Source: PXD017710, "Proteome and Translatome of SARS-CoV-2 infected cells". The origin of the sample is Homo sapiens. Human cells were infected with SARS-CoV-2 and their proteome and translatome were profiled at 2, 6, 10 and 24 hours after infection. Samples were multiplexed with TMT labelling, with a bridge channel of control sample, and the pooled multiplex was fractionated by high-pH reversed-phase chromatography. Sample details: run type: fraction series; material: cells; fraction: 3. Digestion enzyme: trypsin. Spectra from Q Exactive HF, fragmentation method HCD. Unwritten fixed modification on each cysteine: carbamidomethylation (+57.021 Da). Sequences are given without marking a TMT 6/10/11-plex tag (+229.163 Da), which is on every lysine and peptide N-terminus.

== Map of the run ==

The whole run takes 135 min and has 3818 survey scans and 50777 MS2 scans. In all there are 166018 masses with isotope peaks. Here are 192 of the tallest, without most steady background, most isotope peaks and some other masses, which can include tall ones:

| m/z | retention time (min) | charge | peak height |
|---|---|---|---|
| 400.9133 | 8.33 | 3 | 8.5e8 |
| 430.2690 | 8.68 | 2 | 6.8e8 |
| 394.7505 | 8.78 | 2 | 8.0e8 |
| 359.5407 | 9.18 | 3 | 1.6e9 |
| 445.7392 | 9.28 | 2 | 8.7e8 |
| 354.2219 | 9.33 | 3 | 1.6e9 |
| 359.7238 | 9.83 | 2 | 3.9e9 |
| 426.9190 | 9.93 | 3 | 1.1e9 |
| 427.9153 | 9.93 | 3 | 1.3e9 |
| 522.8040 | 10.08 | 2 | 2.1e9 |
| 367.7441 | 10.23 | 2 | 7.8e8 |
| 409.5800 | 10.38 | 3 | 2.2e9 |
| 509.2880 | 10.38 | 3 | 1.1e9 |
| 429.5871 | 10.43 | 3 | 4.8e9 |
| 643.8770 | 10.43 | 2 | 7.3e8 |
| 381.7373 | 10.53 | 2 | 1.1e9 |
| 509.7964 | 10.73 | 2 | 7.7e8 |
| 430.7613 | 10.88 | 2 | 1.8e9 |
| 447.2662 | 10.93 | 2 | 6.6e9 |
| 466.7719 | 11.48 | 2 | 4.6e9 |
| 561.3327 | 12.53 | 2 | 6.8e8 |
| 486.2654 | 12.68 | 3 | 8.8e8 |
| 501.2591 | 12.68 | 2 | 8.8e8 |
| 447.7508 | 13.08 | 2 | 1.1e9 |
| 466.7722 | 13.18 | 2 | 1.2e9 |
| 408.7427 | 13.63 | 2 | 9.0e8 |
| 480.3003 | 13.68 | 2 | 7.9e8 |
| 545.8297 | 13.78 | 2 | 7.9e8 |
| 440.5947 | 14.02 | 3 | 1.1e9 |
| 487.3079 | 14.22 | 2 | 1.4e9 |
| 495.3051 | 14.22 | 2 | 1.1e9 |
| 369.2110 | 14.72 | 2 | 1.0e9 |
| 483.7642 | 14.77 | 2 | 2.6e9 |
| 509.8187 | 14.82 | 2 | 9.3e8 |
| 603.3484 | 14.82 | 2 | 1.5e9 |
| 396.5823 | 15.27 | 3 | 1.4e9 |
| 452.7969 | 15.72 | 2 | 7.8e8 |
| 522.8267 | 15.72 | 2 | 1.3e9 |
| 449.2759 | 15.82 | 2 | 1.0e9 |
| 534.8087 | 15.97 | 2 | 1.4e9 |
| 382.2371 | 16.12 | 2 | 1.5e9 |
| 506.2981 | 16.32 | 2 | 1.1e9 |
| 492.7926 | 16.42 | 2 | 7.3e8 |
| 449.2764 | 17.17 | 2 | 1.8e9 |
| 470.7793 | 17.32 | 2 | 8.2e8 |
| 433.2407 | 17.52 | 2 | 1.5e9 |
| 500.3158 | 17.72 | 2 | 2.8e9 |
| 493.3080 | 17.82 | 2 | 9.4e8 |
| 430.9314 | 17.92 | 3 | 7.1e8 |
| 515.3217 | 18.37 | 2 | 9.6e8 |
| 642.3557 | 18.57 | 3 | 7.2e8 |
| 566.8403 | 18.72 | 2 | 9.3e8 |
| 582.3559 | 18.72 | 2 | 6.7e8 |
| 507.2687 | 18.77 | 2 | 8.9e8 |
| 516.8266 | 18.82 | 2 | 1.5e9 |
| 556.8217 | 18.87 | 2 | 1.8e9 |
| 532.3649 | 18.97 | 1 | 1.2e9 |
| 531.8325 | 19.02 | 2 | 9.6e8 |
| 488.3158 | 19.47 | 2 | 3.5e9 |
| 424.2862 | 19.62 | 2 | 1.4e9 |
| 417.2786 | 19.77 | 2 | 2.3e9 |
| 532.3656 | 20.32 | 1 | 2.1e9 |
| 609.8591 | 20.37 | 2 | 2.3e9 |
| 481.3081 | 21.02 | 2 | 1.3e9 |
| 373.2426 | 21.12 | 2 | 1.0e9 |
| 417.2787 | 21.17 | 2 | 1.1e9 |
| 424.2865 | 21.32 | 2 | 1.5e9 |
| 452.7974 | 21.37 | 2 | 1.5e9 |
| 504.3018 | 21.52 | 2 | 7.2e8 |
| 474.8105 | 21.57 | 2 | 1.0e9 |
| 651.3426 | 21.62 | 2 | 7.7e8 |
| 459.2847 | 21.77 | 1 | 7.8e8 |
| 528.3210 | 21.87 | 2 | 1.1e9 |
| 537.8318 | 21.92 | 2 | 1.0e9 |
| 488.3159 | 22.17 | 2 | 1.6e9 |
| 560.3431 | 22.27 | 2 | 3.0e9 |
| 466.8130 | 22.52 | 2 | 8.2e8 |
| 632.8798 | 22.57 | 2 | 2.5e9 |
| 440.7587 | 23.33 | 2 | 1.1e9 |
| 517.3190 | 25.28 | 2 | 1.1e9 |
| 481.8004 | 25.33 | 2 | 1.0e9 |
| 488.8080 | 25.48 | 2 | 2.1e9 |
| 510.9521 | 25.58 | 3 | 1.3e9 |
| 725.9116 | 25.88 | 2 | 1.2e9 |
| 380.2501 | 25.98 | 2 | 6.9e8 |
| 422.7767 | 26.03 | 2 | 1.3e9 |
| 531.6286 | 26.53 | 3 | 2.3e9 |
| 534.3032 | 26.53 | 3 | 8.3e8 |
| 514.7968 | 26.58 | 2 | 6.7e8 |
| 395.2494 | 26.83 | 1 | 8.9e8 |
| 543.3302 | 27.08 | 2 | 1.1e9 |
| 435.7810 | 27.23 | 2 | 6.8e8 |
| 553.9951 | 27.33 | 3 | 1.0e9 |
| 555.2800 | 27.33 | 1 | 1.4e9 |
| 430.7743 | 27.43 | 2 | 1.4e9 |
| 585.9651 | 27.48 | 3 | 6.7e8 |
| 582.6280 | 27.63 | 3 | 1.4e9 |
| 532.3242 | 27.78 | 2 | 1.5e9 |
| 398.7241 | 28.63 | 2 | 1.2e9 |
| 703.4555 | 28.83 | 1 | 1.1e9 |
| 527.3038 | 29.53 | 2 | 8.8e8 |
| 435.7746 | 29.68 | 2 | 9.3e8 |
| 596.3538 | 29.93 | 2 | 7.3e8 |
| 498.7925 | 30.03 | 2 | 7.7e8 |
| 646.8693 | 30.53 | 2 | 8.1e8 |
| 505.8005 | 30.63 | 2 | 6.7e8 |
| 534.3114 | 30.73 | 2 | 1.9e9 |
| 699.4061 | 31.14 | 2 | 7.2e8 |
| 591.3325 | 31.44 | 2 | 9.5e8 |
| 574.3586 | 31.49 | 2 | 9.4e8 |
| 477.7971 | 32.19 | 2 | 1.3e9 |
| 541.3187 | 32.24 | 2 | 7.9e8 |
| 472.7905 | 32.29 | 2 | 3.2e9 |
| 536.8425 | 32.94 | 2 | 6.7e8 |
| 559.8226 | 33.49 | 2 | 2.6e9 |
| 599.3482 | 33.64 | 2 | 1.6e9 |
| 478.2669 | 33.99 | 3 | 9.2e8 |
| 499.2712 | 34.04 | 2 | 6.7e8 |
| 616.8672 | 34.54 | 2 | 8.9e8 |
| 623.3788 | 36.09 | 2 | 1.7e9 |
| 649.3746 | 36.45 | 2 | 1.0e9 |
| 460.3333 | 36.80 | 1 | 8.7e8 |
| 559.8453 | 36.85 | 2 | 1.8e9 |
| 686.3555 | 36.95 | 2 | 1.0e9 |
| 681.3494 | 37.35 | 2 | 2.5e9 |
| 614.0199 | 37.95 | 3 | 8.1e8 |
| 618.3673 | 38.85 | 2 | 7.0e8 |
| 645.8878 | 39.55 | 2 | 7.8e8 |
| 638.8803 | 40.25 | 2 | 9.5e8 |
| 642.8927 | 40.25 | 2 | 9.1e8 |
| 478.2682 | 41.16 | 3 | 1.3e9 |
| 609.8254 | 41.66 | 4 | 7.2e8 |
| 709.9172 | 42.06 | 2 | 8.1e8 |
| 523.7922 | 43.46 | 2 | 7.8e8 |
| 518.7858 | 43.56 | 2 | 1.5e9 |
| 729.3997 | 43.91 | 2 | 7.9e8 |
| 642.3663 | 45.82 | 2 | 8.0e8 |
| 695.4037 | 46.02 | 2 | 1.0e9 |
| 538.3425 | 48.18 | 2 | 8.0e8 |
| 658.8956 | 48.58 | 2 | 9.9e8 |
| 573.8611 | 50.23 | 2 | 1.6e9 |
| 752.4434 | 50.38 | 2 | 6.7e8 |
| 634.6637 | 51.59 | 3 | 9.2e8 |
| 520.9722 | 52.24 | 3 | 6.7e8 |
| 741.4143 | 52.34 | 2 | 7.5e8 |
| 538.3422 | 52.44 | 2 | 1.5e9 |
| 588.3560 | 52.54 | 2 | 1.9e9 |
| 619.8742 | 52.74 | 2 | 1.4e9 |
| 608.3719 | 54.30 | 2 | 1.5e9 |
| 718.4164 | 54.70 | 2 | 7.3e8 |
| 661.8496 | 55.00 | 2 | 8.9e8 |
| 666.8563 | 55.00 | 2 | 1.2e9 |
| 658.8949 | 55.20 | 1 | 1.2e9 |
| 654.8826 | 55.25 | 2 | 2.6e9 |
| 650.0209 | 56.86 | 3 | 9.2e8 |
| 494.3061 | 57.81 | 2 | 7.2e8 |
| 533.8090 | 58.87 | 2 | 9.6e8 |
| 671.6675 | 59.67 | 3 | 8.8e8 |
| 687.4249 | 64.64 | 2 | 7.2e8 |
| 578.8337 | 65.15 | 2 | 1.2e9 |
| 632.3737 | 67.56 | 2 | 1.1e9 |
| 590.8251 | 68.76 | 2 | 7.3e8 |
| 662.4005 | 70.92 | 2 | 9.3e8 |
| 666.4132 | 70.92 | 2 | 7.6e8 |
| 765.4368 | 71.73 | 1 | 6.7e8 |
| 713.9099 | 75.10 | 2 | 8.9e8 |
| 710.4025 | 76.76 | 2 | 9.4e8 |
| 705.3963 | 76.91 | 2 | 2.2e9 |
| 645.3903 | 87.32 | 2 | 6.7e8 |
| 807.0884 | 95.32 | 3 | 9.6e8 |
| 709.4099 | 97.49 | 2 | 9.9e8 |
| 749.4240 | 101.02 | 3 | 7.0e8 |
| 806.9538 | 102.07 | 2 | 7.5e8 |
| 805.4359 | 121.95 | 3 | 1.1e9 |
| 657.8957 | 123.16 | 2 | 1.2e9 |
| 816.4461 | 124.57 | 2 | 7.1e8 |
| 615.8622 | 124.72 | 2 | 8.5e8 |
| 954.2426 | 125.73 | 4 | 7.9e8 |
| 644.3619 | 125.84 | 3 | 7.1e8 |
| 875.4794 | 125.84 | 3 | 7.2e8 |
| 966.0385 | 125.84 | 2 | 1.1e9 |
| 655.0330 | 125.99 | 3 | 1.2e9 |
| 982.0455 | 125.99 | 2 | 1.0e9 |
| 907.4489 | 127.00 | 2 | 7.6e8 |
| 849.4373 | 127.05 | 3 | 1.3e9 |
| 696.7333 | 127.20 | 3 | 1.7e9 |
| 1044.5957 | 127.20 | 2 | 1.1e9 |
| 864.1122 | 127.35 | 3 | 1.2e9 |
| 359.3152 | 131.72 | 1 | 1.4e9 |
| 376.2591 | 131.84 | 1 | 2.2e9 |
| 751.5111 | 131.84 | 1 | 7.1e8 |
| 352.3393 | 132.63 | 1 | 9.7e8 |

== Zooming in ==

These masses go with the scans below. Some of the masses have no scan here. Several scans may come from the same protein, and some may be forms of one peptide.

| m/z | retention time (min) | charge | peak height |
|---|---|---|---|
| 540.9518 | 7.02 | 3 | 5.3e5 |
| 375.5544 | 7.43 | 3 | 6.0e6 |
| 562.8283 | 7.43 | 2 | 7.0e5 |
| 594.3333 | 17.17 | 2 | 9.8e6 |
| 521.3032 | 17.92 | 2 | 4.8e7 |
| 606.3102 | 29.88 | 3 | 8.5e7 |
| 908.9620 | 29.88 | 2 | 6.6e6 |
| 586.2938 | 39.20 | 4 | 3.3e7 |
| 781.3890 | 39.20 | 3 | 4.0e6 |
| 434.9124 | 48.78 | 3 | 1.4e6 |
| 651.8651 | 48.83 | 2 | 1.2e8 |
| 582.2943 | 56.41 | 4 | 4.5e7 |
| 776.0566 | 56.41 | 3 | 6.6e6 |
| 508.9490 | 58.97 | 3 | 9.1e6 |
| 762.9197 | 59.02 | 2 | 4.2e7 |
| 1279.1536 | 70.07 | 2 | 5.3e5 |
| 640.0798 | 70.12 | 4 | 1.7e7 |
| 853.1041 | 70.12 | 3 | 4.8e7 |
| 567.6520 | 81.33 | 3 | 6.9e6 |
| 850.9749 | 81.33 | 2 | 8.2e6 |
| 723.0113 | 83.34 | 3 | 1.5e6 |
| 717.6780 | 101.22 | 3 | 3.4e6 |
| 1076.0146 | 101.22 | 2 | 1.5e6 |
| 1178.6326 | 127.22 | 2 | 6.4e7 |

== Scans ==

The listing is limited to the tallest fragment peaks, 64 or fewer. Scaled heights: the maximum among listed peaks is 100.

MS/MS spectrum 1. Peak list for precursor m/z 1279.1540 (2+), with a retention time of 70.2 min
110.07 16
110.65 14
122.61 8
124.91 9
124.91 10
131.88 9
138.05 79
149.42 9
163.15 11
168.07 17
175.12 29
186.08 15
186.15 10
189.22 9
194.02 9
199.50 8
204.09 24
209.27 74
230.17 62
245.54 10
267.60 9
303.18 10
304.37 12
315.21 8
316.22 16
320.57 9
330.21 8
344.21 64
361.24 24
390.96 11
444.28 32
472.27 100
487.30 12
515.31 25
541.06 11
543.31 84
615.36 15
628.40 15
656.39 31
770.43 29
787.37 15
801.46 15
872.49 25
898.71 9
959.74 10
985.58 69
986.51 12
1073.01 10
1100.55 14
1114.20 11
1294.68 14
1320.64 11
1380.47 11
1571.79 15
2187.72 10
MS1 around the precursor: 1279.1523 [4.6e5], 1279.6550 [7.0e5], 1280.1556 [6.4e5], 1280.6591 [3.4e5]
Putative IDs: {"NQALNTDNYGHDLASVQALQR": 0.99}
Matched peaks:
  472.27 b2
  543.31 b3
  985.58 y9
  344.21 b1
  230.17 cleaved tag
  444.28 a2
  656.39 b4
  175.12 y1
  770.43 b5
  872.49 y8
  515.31 a3
  316.22 a1
  110.07 H immonium
  615.36 y5
  1571.79 y14
  801.46 y7
  628.40 a4
  1100.55 b8
  1294.68 y12
  487.30 y4
  986.51 b7
  1320.64 b10
  303.18 y2

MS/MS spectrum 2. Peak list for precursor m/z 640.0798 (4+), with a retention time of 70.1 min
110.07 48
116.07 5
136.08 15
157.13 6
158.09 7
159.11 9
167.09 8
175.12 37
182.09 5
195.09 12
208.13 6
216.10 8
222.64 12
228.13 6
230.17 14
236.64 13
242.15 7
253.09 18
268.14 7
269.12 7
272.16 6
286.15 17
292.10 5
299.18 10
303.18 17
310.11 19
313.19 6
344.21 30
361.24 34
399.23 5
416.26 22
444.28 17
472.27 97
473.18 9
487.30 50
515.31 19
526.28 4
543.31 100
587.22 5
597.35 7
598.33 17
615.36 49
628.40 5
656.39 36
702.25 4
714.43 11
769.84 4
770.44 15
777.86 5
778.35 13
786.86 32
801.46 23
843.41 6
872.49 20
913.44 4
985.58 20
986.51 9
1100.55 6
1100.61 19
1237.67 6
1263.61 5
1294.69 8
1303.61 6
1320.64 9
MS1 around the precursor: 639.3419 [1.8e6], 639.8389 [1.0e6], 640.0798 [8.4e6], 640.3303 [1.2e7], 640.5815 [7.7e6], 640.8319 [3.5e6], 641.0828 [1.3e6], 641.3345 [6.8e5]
The same neutral mass as scan 1, at another charge and at about the same time. Recurring here: scan 1's y1, y2, y4, y5, y7, y8, y9 and y12.
Putative IDs: {"NQALNTDNYGHDLASVQALQR": 0.99}
Matched peaks:
  543.31 b3
  472.27 b2
  487.30 y4
  615.36 y5
  110.07 H immonium
  175.12 y1
  656.39 b4
  786.86 b12²⁺
  344.21 b1
  801.46 y7
  416.26 y3
  985.58 y9
  872.49 y8
  515.31 a3
  1100.61 y10
  310.11 int GHD
  253.09 int HD
  303.18 y2
  444.28 a2
  286.15 y2-NH3
  598.33 y5-NH3
  136.08 Y immonium
  770.44 b5
  230.17 cleaved tag
  778.35 b12-NH3²⁺
  195.09 int GH
  714.43 y6
  1320.64 b10
  473.18 int YGHD
  986.51 b7
  1294.69 y12
  167.09 int GH-CO
  216.10 int NT
  158.09 y1-NH3
  242.15 int LQ
  228.13 int LN
  313.19 int QAL
  1100.55 b8
  1303.61 b10-NH3
  272.16 int LAS
  1237.67 y11
  843.41 b13²⁺
  777.86 b12-H2O²⁺
  1263.61 b9
  628.40 a4
  399.23 y3-NH3
  526.28 b3-NH3
  913.44 b15-H2O²⁺

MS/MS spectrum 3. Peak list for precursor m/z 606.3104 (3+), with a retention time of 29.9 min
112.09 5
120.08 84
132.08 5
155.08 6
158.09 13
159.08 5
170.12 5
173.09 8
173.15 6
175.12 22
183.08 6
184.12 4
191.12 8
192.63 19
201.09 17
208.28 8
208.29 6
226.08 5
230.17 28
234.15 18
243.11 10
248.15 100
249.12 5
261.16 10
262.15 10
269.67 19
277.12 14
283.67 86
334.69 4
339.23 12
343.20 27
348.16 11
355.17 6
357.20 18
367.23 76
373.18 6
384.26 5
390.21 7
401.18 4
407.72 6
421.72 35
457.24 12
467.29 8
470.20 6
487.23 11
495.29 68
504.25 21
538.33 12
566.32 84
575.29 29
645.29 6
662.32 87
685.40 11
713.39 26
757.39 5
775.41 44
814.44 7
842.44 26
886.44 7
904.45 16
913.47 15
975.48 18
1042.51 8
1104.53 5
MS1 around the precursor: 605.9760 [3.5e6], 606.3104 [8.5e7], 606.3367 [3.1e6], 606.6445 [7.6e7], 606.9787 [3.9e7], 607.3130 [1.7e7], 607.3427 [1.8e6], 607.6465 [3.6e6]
Putative IDs: {"HQAFEAELSANQSR": 0.99}
Matched peaks:
  248.15 b2²⁺
  662.32 y6
  283.67 b3²⁺
  120.08 F immonium
  566.32 b3
  367.23 b1
  495.29 b2
  775.41 y7
  421.72 b5²⁺
  575.29 y5
  230.17 cleaved tag
  713.39 b4
  842.44 b5
  175.12 y1
  504.25 y4
  357.20 b4²⁺
  975.48 y9
  201.09 int EA
  904.45 y8
  913.47 b6
  277.12 int FE
  158.09 y1-NH3
  457.24 b6²⁺
  538.33 a3
  339.23 a1
  685.40 a4
  348.16 int AFE
  487.23 y4-NH3
  243.11 int NQ
  262.15 y2
  173.09 int EA-CO
  1042.51 b7
  467.29 a2
  390.21 y3
  814.44 a5
  886.44 y8-H2O
  373.18 y3-NH3
  183.08 int EA-H2O
  645.29 y6-NH3
  757.39 y7-H2O
  1104.53 y10
  249.12 int FE-CO
  112.09 R-NH3 immonium
  159.08 int SA
  401.18 int SANQ
  184.12 b1²⁺

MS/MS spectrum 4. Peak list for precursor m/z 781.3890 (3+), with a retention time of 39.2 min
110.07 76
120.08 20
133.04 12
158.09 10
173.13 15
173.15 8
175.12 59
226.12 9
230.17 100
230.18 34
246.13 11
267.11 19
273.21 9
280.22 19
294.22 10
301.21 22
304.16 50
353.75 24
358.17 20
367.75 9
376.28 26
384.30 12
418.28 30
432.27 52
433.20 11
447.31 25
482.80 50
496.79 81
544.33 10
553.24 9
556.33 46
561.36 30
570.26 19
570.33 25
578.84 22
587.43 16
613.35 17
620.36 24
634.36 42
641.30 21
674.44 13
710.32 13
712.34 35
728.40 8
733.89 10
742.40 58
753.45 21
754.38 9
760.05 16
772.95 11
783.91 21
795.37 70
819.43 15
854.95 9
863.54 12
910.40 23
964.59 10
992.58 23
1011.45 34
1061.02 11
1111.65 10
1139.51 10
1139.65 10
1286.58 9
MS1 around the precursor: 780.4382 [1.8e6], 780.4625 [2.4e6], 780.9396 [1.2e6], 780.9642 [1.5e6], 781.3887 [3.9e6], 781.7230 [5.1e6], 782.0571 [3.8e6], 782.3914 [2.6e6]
Putative IDs: {"KFEEFQTDM(ox)AAHEER": 0.99}
Matched peaks:
  230.17 cleaved tag
  496.79 b4²⁺
  110.07 H immonium
  795.37 y7-CH4SO
  175.12 y1
  742.40 b8²⁺
  432.27 b3²⁺
  304.16 y2
  634.36 b6²⁺
  712.34 y6
  1011.45 y9-CH4SO
  570.33 b5²⁺
  910.40 y8-CH4SO
  992.58 b4
  641.30 y5
  120.08 F immonium
  267.11 int HE
  570.26 y4
  760.05 prec-CH4SO³⁺
  587.43 b1
  863.54 b3
  433.20 y3
  294.22 b1²⁺
  1139.65 b5
  964.59 a4
  733.89 b8-NH3²⁺
  1111.65 a5
  1139.51 y10-CH4SO
  158.09 y1-NH3
  1286.58 y11-CH4SO
  367.75 b2²⁺
  553.24 y4-NH3

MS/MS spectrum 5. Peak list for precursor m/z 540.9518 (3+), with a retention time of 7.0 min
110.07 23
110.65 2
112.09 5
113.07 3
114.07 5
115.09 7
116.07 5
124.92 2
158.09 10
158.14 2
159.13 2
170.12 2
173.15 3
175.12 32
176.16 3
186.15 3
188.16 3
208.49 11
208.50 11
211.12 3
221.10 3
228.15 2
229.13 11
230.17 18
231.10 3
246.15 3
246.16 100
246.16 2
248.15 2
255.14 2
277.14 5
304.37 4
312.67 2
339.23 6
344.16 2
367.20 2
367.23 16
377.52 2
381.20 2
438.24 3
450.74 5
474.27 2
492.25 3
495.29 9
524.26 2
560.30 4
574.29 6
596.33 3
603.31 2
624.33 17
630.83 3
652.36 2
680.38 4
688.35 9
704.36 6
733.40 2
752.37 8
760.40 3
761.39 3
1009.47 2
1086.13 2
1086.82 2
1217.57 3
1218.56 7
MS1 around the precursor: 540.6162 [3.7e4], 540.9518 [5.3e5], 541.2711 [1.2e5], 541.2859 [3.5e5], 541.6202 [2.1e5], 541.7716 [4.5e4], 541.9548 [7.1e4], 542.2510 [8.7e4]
Putative IDs: {"HQEHRTEIDAR": 0.99}
Matched peaks:
  246.16 y2
  175.12 y1
  110.07 H immonium
  230.17 cleaved tag
  624.33 b3
  367.23 b1
  229.13 y2-NH3
  158.09 y1-NH3
  495.29 b2
  688.35 b9²⁺
  574.29 b7²⁺
  704.36 y6
  339.23 a1
  112.09 R-NH3 immonium
  450.74 b5-NH3²⁺
  596.33 a3
  761.39 b4
  630.83 b8²⁺
  231.10 int TE
  603.31 y5
  733.40 a4
  524.26 int EHRT
  381.20 b4²⁺
  312.67 b3²⁺
  344.16 y3-NH3
  248.15 b2²⁺
  474.27 y4
  228.15 y2-H2O

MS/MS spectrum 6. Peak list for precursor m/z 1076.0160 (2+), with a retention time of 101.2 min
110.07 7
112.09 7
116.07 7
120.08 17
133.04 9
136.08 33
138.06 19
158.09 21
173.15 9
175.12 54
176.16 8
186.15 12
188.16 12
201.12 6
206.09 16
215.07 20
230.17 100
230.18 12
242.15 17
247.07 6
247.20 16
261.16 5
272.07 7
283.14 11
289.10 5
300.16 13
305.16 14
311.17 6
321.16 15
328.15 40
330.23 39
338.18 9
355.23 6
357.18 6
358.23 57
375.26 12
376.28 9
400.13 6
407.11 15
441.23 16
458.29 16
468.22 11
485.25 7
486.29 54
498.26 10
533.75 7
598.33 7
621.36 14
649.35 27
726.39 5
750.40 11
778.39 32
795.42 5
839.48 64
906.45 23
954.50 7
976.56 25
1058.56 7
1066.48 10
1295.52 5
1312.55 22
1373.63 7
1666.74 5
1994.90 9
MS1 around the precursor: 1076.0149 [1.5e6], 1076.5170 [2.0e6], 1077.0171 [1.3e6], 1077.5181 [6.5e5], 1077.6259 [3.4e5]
Putative IDs: {"QQYEQCMDLQLFYR": 0.99}
Matched peaks:
  230.17 cleaved tag
  839.48 y6
  358.23 b1
  175.12 y1
  486.29 b2
  330.23 a1
  136.08 Y immonium
  778.39 b4
  649.35 b3
  906.45 b5
  1312.55 b8
  158.09 y1-NH3
  242.15 int LQ
  120.08 F immonium
  458.29 a2
  407.11 int CMD
  321.16 y2-NH3
  621.36 a3
  468.22 y3-NH3
  750.40 a4
  1066.48 b6
  338.18 y2
  133.04 C(cam) immonium
  485.25 y3
  954.50 y7
  112.09 R-NH3 immonium
  598.33 y4
  1373.63 y10
  355.23 int LQL
  247.07 int MD
  357.18 int DLQ
  261.16 int LF
  1295.52 b8-NH3
  289.10 int QC
  726.39 y5

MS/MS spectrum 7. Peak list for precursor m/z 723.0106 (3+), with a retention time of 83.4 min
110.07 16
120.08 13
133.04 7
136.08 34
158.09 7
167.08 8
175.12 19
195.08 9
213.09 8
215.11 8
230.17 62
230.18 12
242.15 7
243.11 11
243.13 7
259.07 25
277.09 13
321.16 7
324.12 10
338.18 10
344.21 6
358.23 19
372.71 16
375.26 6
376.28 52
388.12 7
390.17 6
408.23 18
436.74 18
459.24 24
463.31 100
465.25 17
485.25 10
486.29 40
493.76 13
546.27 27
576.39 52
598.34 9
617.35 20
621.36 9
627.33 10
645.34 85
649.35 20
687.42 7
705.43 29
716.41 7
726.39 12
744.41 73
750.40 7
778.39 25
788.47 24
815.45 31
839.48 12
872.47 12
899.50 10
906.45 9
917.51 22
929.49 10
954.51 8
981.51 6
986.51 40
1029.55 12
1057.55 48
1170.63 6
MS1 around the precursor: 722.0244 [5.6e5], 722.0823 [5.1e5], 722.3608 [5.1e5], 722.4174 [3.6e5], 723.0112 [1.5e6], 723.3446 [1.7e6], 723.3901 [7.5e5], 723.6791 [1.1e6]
Against scan 6, this peptide measures about 15.99 Da heavier. The peaks in common include scan 6's b5, y1, y2, y3, y4, y5, y6 and y7.
Putative IDs: {"QQYEQCM(ox)DLQLFYR": 0.99}
Matched peaks:
  230.17 cleaved tag
  486.29 b2
  136.08 Y immonium
  778.39 b4
  649.35 b3
  175.12 y1
  358.23 b1
  120.08 F immonium
  726.39 y5
  839.48 y6
  338.18 y2
  485.25 y3
  598.34 y4
  906.45 b5
  621.36 a3
  954.51 y7
  133.04 C(cam) immonium
  750.40 a4
  321.16 y2-NH3
  158.09 y1-NH3

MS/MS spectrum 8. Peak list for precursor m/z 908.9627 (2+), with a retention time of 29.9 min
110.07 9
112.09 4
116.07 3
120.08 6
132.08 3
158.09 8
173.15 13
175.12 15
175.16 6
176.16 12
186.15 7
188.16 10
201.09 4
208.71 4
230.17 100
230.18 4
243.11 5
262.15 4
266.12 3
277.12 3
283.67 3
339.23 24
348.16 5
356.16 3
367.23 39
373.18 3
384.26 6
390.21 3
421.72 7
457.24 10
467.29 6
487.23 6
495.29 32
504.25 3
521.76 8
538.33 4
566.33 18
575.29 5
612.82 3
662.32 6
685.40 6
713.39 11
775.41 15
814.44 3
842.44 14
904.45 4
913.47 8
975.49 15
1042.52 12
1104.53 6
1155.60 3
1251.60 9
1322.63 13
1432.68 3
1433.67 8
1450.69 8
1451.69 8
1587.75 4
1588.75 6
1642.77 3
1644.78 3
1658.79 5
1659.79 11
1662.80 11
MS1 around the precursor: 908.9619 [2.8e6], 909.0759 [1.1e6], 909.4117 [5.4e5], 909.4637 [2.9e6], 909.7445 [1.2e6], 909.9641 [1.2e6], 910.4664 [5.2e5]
The same neutral mass as scan 3, in a different charge state and at about the same time. Recurring here: that scan's y3, y4, y5, y6, y7, y8, y9 and y10.
Putative IDs: {"HQAFEAELSANQSR": 0.99}
Matched peaks:
  230.17 cleaved tag
  367.23 b1
  495.29 b2
  339.23 a1
  566.33 b3
  175.12 y1
  975.49 y9
  775.41 y7
  842.44 b5
  1322.63 y12
  1042.52 b7
  713.39 b4
  110.07 H immonium
  1251.60 y11
  913.47 b6
  1451.69 y13+i
  1433.67 y13-NH3
  1450.69 y13
  158.09 y1-NH3
  521.76 b7²⁺
  1104.53 y10
  467.29 a2
  120.08 F immonium
  662.32 y6
  685.40 a4
  487.23 y4-NH3
  348.16 int AFE
  575.29 y5
  243.11 int NQ
  538.33 a3
  112.09 R-NH3 immonium
  262.15 y2
  201.09 int EA
  904.45 y8
  814.44 a5
  504.25 y4
  277.12 int FE
  1432.68 y13-H2O
  612.82 b9-H2O²⁺
  390.21 y3
  373.18 y3-NH3
  1155.60 b8

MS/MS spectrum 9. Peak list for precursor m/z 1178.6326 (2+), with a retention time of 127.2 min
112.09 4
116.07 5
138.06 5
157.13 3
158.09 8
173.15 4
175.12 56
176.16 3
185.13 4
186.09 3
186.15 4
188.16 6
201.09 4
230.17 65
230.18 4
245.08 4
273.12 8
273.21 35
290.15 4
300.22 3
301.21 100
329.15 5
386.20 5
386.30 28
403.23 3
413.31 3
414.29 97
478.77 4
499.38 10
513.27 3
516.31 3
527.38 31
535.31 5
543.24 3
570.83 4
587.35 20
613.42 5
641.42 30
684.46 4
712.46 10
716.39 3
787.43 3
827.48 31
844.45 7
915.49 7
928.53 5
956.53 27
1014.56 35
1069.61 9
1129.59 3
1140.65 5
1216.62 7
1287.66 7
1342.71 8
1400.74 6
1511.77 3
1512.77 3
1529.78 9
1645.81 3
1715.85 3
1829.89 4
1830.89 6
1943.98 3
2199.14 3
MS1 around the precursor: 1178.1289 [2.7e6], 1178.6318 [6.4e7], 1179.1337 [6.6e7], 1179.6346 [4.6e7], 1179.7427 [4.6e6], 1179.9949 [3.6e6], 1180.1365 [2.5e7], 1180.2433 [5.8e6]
Putative IDs: {"ALINADELASDVAGAEALLDR": 0.99}
Matched peaks:
  301.21 b1
  414.29 b2
  230.17 cleaved tag
  175.12 y1
  273.21 a1
  1014.56 y10
  827.48 b6
  527.38 b3
  641.42 b4
  386.30 a2
  956.53 b7
  587.35 y5
  712.46 b5
  499.38 a3
  1069.61 b8
  1529.78 y15
  158.09 y1-NH3
  273.12 y2-NH3
  1342.71 b11
  915.49 y9
  844.45 y8
  1287.66 y13
  1216.62 y12
  1400.74 y14
  1830.89 y18+i
  928.53 a7
  329.15 int AGAE
  1140.65 b9
  613.42 a4
  386.20 y3-NH3
  201.09 int AE
  290.15 y2
  112.09 R-NH3 immonium
  185.13 int LA
  684.46 a5
  245.08 int DE
  1829.89 y18
  1715.85 y17
  516.31 y4
  1512.77 y15-H2O+i
  1511.77 y15-H2O
  1129.59 y11
  787.43 y7
  403.23 y3
  186.09 int NA
  157.13 int LA-CO
  716.39 y6

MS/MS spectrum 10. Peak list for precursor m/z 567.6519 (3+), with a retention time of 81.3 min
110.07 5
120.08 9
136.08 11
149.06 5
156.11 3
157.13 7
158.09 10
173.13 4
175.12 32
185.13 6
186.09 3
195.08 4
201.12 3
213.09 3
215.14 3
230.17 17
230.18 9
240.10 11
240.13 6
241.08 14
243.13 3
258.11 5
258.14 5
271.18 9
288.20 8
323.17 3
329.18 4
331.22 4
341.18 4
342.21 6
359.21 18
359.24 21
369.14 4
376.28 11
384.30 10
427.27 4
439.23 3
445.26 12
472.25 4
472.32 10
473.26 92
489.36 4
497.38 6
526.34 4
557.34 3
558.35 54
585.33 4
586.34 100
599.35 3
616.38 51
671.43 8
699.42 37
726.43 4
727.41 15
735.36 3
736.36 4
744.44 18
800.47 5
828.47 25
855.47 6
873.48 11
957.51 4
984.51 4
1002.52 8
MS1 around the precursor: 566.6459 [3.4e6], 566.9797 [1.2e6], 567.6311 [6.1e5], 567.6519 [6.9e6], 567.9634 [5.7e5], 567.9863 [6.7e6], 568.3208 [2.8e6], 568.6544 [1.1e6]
Putative IDs: {"ENLLEEQGSIALR": 0.99}
Matched peaks:
  586.34 b3
  473.26 b2
  558.35 a3
  616.38 y6
  699.42 b4
  175.12 y1
  828.47 b5
  359.24 y3
  359.21 b1
  744.44 y7
  230.17 cleaved tag
  727.41 y7-NH3
  445.26 a2
  873.48 y8
  240.10 int EQ-H2O
  158.09 y1-NH3
  472.32 y4
  271.18 y2-NH3
  1002.52 y9
  671.43 a4
  288.20 y2
  157.13 int IA-CO
  342.21 y3-NH3
  240.13 int GSI-H2O
  185.13 int IA
  855.47 y8-H2O
  800.47 a5
  258.14 int GSI
  258.11 int EQ
  957.51 b6
  173.13 int SI-CO
  329.18 int GSIA
  984.51 y9-H2O
  331.22 a1
  726.43 y7-H2O
  599.35 y6-NH3
  215.14 int LE-CO
  243.13 int LE
  201.12 int SI
  186.09 int QG

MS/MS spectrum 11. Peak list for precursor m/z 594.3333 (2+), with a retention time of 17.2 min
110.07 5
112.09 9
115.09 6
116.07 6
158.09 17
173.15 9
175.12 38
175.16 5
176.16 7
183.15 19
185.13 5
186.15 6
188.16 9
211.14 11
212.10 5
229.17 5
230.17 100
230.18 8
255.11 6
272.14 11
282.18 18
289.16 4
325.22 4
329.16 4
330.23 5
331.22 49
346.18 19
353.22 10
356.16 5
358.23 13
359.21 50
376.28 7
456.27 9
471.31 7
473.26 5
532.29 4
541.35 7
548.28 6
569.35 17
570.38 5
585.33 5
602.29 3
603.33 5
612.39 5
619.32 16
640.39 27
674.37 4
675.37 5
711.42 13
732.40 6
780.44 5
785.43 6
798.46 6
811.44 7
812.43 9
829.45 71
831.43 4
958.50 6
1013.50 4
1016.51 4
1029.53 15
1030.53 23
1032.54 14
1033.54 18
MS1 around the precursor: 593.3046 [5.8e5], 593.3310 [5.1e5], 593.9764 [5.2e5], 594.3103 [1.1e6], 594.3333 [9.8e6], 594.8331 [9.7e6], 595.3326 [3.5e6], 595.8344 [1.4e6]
Putative IDs: {"EPIAASTNR": 0.99}
Matched peaks:
  230.17 cleaved tag
  829.45 y8
  359.21 b1
  331.22 a1
  175.12 y1
  640.39 b4
  183.15 int PI-CO
  282.18 int PIA
  158.09 y1-NH3
  569.35 b3
  619.32 y6
  711.42 b5
  211.14 int PI
  272.14 y2-NH3
  353.22 int PIAA
  112.09 R-NH3 immonium
  456.27 b2
  812.43 y8-NH3
  811.44 y8-H2O
  541.35 a3
  798.46 b6
  732.40 y7
  548.28 y5
  612.39 a4
  780.44 b6-H2O
  585.33 prec-H2O²⁺
  185.13 int IA
  289.16 y2
  602.29 y6-NH3

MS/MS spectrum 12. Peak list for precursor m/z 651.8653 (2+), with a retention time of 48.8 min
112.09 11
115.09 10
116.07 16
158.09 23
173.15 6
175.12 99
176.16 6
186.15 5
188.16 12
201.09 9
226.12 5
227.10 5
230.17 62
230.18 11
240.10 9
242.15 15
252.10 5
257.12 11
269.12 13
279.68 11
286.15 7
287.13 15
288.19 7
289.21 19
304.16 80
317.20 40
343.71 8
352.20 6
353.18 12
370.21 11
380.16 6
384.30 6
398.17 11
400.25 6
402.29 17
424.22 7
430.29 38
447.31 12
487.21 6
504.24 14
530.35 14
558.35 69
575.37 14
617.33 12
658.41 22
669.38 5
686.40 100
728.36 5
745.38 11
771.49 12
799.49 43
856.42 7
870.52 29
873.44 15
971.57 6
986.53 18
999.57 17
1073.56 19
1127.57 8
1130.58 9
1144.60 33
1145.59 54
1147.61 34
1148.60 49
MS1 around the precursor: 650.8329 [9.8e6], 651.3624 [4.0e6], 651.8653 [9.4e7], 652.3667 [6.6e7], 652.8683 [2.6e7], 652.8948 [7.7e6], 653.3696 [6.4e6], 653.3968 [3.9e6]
Putative IDs: {"SLQQLAEER": 0.99}
Matched peaks:
  686.40 b4
  175.12 y1
  304.16 y2
  558.35 b3
  230.17 cleaved tag
  799.49 b5
  317.20 b1
  430.29 b2
  870.52 b6
  158.09 y1-NH3
  658.41 a4
  289.21 a1
  986.53 y8
  402.29 a2
  999.57 b7
  287.13 y2-NH3
  873.44 y7
  242.15 int LQ
  530.35 a3
  504.24 y4
  617.33 y5
  771.49 a5
  112.09 R-NH3 immonium
  370.21 int LQQ
  745.38 y6
  257.12 int QQ
  201.09 int AE
  856.42 y7-NH3
  286.15 y2-H2O
  487.21 y4-NH3
  971.57 a7
  728.36 y6-NH3
  669.38 b4-NH3

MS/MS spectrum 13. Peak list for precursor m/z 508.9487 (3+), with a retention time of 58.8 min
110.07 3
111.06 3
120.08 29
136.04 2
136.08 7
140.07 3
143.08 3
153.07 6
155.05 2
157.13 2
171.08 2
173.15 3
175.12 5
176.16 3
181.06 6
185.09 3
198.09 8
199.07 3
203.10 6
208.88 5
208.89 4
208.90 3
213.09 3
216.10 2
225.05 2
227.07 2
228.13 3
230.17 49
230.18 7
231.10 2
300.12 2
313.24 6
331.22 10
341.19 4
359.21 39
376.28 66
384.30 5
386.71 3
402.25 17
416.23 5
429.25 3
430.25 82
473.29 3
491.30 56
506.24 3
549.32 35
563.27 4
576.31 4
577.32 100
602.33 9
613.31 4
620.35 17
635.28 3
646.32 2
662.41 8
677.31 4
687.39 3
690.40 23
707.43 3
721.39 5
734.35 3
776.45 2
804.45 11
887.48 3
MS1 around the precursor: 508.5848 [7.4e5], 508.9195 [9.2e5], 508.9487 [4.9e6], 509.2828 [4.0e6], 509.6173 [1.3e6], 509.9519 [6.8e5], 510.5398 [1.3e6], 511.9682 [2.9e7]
Putative IDs: {"EAFLNTEDK": 0.99}
Matched peaks:
  577.32 b3
  430.25 b2
  376.28 y1
  491.30 y2
  230.17 cleaved tag
  359.21 b1
  549.32 a3
  120.08 F immonium
  690.40 b4
  402.25 a2
  620.35 y3
  804.45 b5
  331.22 a1
  602.33 y3-H2O
  662.41 a4
  198.09 int NT-H2O
  203.10 int TE-CO
  721.39 y4
  473.29 y2-H2O
  213.09 int TE-H2O
  887.48 b6-H2O
  228.13 int LN
  776.45 a5
  216.10 int NT
  231.10 int TE

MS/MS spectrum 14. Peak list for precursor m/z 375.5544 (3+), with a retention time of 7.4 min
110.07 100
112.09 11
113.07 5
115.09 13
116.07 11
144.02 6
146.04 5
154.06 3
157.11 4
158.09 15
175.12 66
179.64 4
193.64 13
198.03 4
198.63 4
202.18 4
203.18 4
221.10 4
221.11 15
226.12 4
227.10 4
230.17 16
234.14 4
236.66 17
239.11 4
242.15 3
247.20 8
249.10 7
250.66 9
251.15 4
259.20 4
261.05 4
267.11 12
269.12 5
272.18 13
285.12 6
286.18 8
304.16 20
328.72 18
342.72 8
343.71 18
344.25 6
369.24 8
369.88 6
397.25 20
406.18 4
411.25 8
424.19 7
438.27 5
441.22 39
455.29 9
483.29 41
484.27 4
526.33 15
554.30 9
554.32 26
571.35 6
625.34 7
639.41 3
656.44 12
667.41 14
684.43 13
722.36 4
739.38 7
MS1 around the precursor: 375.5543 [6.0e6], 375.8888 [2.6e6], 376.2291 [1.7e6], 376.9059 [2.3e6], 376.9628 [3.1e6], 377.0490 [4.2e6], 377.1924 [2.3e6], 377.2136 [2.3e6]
Putative IDs: {"RNALHER": 0.99}
Matched peaks:
  110.07 H immonium
  175.12 y1
  483.29 b2-NH3
  441.22 y3
  554.32 b3-NH3
  304.16 y2
  230.17 cleaved tag
  221.11 y3²⁺
  158.09 y1-NH3
  667.41 b4-NH3
  193.64 b1²⁺
  684.43 b4
  656.44 a4
  267.11 int HE
  112.09 R-NH3 immonium
  554.30 y4
  250.66 b2²⁺
  411.25 b5²⁺
  286.18 b3²⁺
  342.72 b4²⁺
  424.19 y3-NH3
  625.34 y5
  739.38 y6
  249.10 int HE-H2O
  571.35 b3
  369.88 prec-NH3³⁺
  157.11 y1-H2O
  239.11 int HE-CO
  251.15 int LH
  722.36 y6-NH3
  242.15 b2-NH3²⁺

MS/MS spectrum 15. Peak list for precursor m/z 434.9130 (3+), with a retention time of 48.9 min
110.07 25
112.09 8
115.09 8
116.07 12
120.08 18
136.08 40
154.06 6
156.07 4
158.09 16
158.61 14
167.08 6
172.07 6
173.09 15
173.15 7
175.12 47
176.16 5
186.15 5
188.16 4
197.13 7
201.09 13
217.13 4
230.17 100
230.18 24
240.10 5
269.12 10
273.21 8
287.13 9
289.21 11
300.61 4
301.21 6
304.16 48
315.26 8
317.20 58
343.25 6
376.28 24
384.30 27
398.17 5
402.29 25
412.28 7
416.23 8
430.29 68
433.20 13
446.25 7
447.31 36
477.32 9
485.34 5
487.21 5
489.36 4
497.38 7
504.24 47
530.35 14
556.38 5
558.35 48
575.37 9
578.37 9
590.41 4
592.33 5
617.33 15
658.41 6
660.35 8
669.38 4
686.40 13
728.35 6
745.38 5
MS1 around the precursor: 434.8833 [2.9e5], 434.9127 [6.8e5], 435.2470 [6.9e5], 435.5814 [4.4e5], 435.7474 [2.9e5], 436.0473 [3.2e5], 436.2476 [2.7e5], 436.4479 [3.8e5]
The same neutral mass as scan 12, in a different charge state and at about the same time. Recurring here: scan 12's b2, b3, b4, y1, y2, y4, y5 and y6.
Putative IDs: {"SLQQLAEER": 0.99}
Matched peaks:
  230.17 cleaved tag
  430.29 b2
  317.20 b1
  558.35 b3
  304.16 y2
  175.12 y1
  504.24 y4
  402.29 a2
  158.09 y1-NH3
  173.09 int AE-CO
  617.33 y5
  530.35 a3
  433.20 y3
  686.40 b4
  201.09 int AE
  289.21 a1
  287.13 y2-NH3
  112.09 R-NH3 immonium
  412.28 b2-H2O
  658.41 a4
  728.35 y6-NH3
  487.21 y4-NH3
  745.38 y6
  669.38 b4-NH3

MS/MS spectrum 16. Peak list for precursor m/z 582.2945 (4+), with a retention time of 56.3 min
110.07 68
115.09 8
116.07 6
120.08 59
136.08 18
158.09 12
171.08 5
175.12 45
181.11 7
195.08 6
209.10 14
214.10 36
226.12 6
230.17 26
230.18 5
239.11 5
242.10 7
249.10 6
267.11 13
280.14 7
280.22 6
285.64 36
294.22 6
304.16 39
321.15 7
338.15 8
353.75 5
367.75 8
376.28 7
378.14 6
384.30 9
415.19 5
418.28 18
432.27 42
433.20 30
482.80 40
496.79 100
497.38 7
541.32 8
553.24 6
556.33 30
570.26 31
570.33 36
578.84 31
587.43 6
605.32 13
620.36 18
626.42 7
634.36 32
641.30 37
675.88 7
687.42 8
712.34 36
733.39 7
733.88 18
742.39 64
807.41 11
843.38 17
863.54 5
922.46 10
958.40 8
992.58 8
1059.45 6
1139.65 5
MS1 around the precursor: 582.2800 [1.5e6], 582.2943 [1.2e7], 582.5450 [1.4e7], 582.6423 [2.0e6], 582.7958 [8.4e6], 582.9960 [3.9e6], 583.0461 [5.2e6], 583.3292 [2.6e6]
Relative to scan 4, the neutral mass is about 16.00 Da lighter. Recurring here: scan 4's b6²⁺, b8²⁺, y1, y2, y3, y4, y5 and y6.
Putative IDs: {"KFEEFQTDMAAHEER": 0.99}
Matched peaks:
  496.79 b4²⁺
  110.07 H immonium
  742.39 b8²⁺
  120.08 F immonium
  175.12 y1
  432.27 b3²⁺
  304.16 y2
  641.30 y5
  285.64 y4²⁺
  712.34 y6
  570.33 b5²⁺
  634.36 b6²⁺
  570.26 y4
  433.20 y3
  230.17 cleaved tag
  733.88 b8-NH3²⁺
  843.38 y7
  209.10 int AH
  267.11 int HE
  158.09 y1-NH3
  367.75 b2²⁺
  338.15 int AHE
  958.40 y8
  992.58 b4
  181.11 int AH-CO
  321.15 y5²⁺
  280.14 int AAH
  675.88 b7-H2O²⁺
  733.39 b8-H2O²⁺
  553.24 y4-NH3
  587.43 b1
  1059.45 y9
  294.22 b1²⁺
  249.10 int HE-H2O
  239.11 int HE-CO
  415.19 y3-H2O
  1139.65 b5
  863.54 b3

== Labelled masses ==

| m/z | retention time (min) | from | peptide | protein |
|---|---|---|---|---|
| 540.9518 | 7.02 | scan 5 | HQEHRTEIDAR | SPTAN1 |
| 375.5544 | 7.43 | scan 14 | RNALHER | SPTAN1 |
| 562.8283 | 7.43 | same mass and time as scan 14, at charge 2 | RNALHER | SPTAN1 |
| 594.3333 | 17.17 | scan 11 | EPIAASTNR | SPTAN1 |
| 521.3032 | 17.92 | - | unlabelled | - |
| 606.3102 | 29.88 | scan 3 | HQAFEAELSANQSR | SPTAN1 |
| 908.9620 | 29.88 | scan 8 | HQAFEAELSANQSR | SPTAN1 |
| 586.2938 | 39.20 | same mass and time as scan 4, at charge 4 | KFEEFQTDM(ox)AAHEER | SPTAN1 |
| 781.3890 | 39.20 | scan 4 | KFEEFQTDM(ox)AAHEER | SPTAN1 |
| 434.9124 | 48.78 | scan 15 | SLQQLAEER | SPTAN1 |
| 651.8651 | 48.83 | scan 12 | SLQQLAEER | SPTAN1 |
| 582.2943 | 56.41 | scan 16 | KFEEFQTDMAAHEER | SPTAN1 |
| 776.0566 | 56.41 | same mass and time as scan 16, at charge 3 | KFEEFQTDMAAHEER | SPTAN1 |
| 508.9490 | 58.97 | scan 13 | EAFLNTEDK | SPTAN1 |
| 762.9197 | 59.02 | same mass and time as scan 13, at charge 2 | EAFLNTEDK | SPTAN1 |
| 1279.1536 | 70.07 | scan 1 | NQALNTDNYGHDLASVQALQR | SPTAN1 |
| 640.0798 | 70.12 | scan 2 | NQALNTDNYGHDLASVQALQR | SPTAN1 |
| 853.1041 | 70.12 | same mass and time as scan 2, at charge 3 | NQALNTDNYGHDLASVQALQR | SPTAN1 |
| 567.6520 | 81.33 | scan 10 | ENLLEEQGSIALR | SPTAN1 |
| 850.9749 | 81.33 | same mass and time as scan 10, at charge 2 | ENLLEEQGSIALR | SPTAN1 |
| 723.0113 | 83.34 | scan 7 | QQYEQCM(ox)DLQLFYR | SPTAN1 |
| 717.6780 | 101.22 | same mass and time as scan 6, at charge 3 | QQYEQCMDLQLFYR | SPTAN1 |
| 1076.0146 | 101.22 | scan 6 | QQYEQCMDLQLFYR | SPTAN1 |
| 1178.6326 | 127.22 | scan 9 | ALINADELASDVAGAEALLDR | SPTAN1 |

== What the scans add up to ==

- Scans 1, 2, 3, 4, 5, 6, 7, 8, 9, 10, 11, 12, 13, 14, 15 and 16: 11 peptides of Spectrin alpha chain, non-erythrocytic 1 (SPTAN1, Q13813). These scans cover residues 190-204, 382-402, 461-474, 555-561, 614-627, 804-812, 1033-1045, 1217-1225, 1253-1273, 1381-1391 and 1465-1473 of its 2472 residues.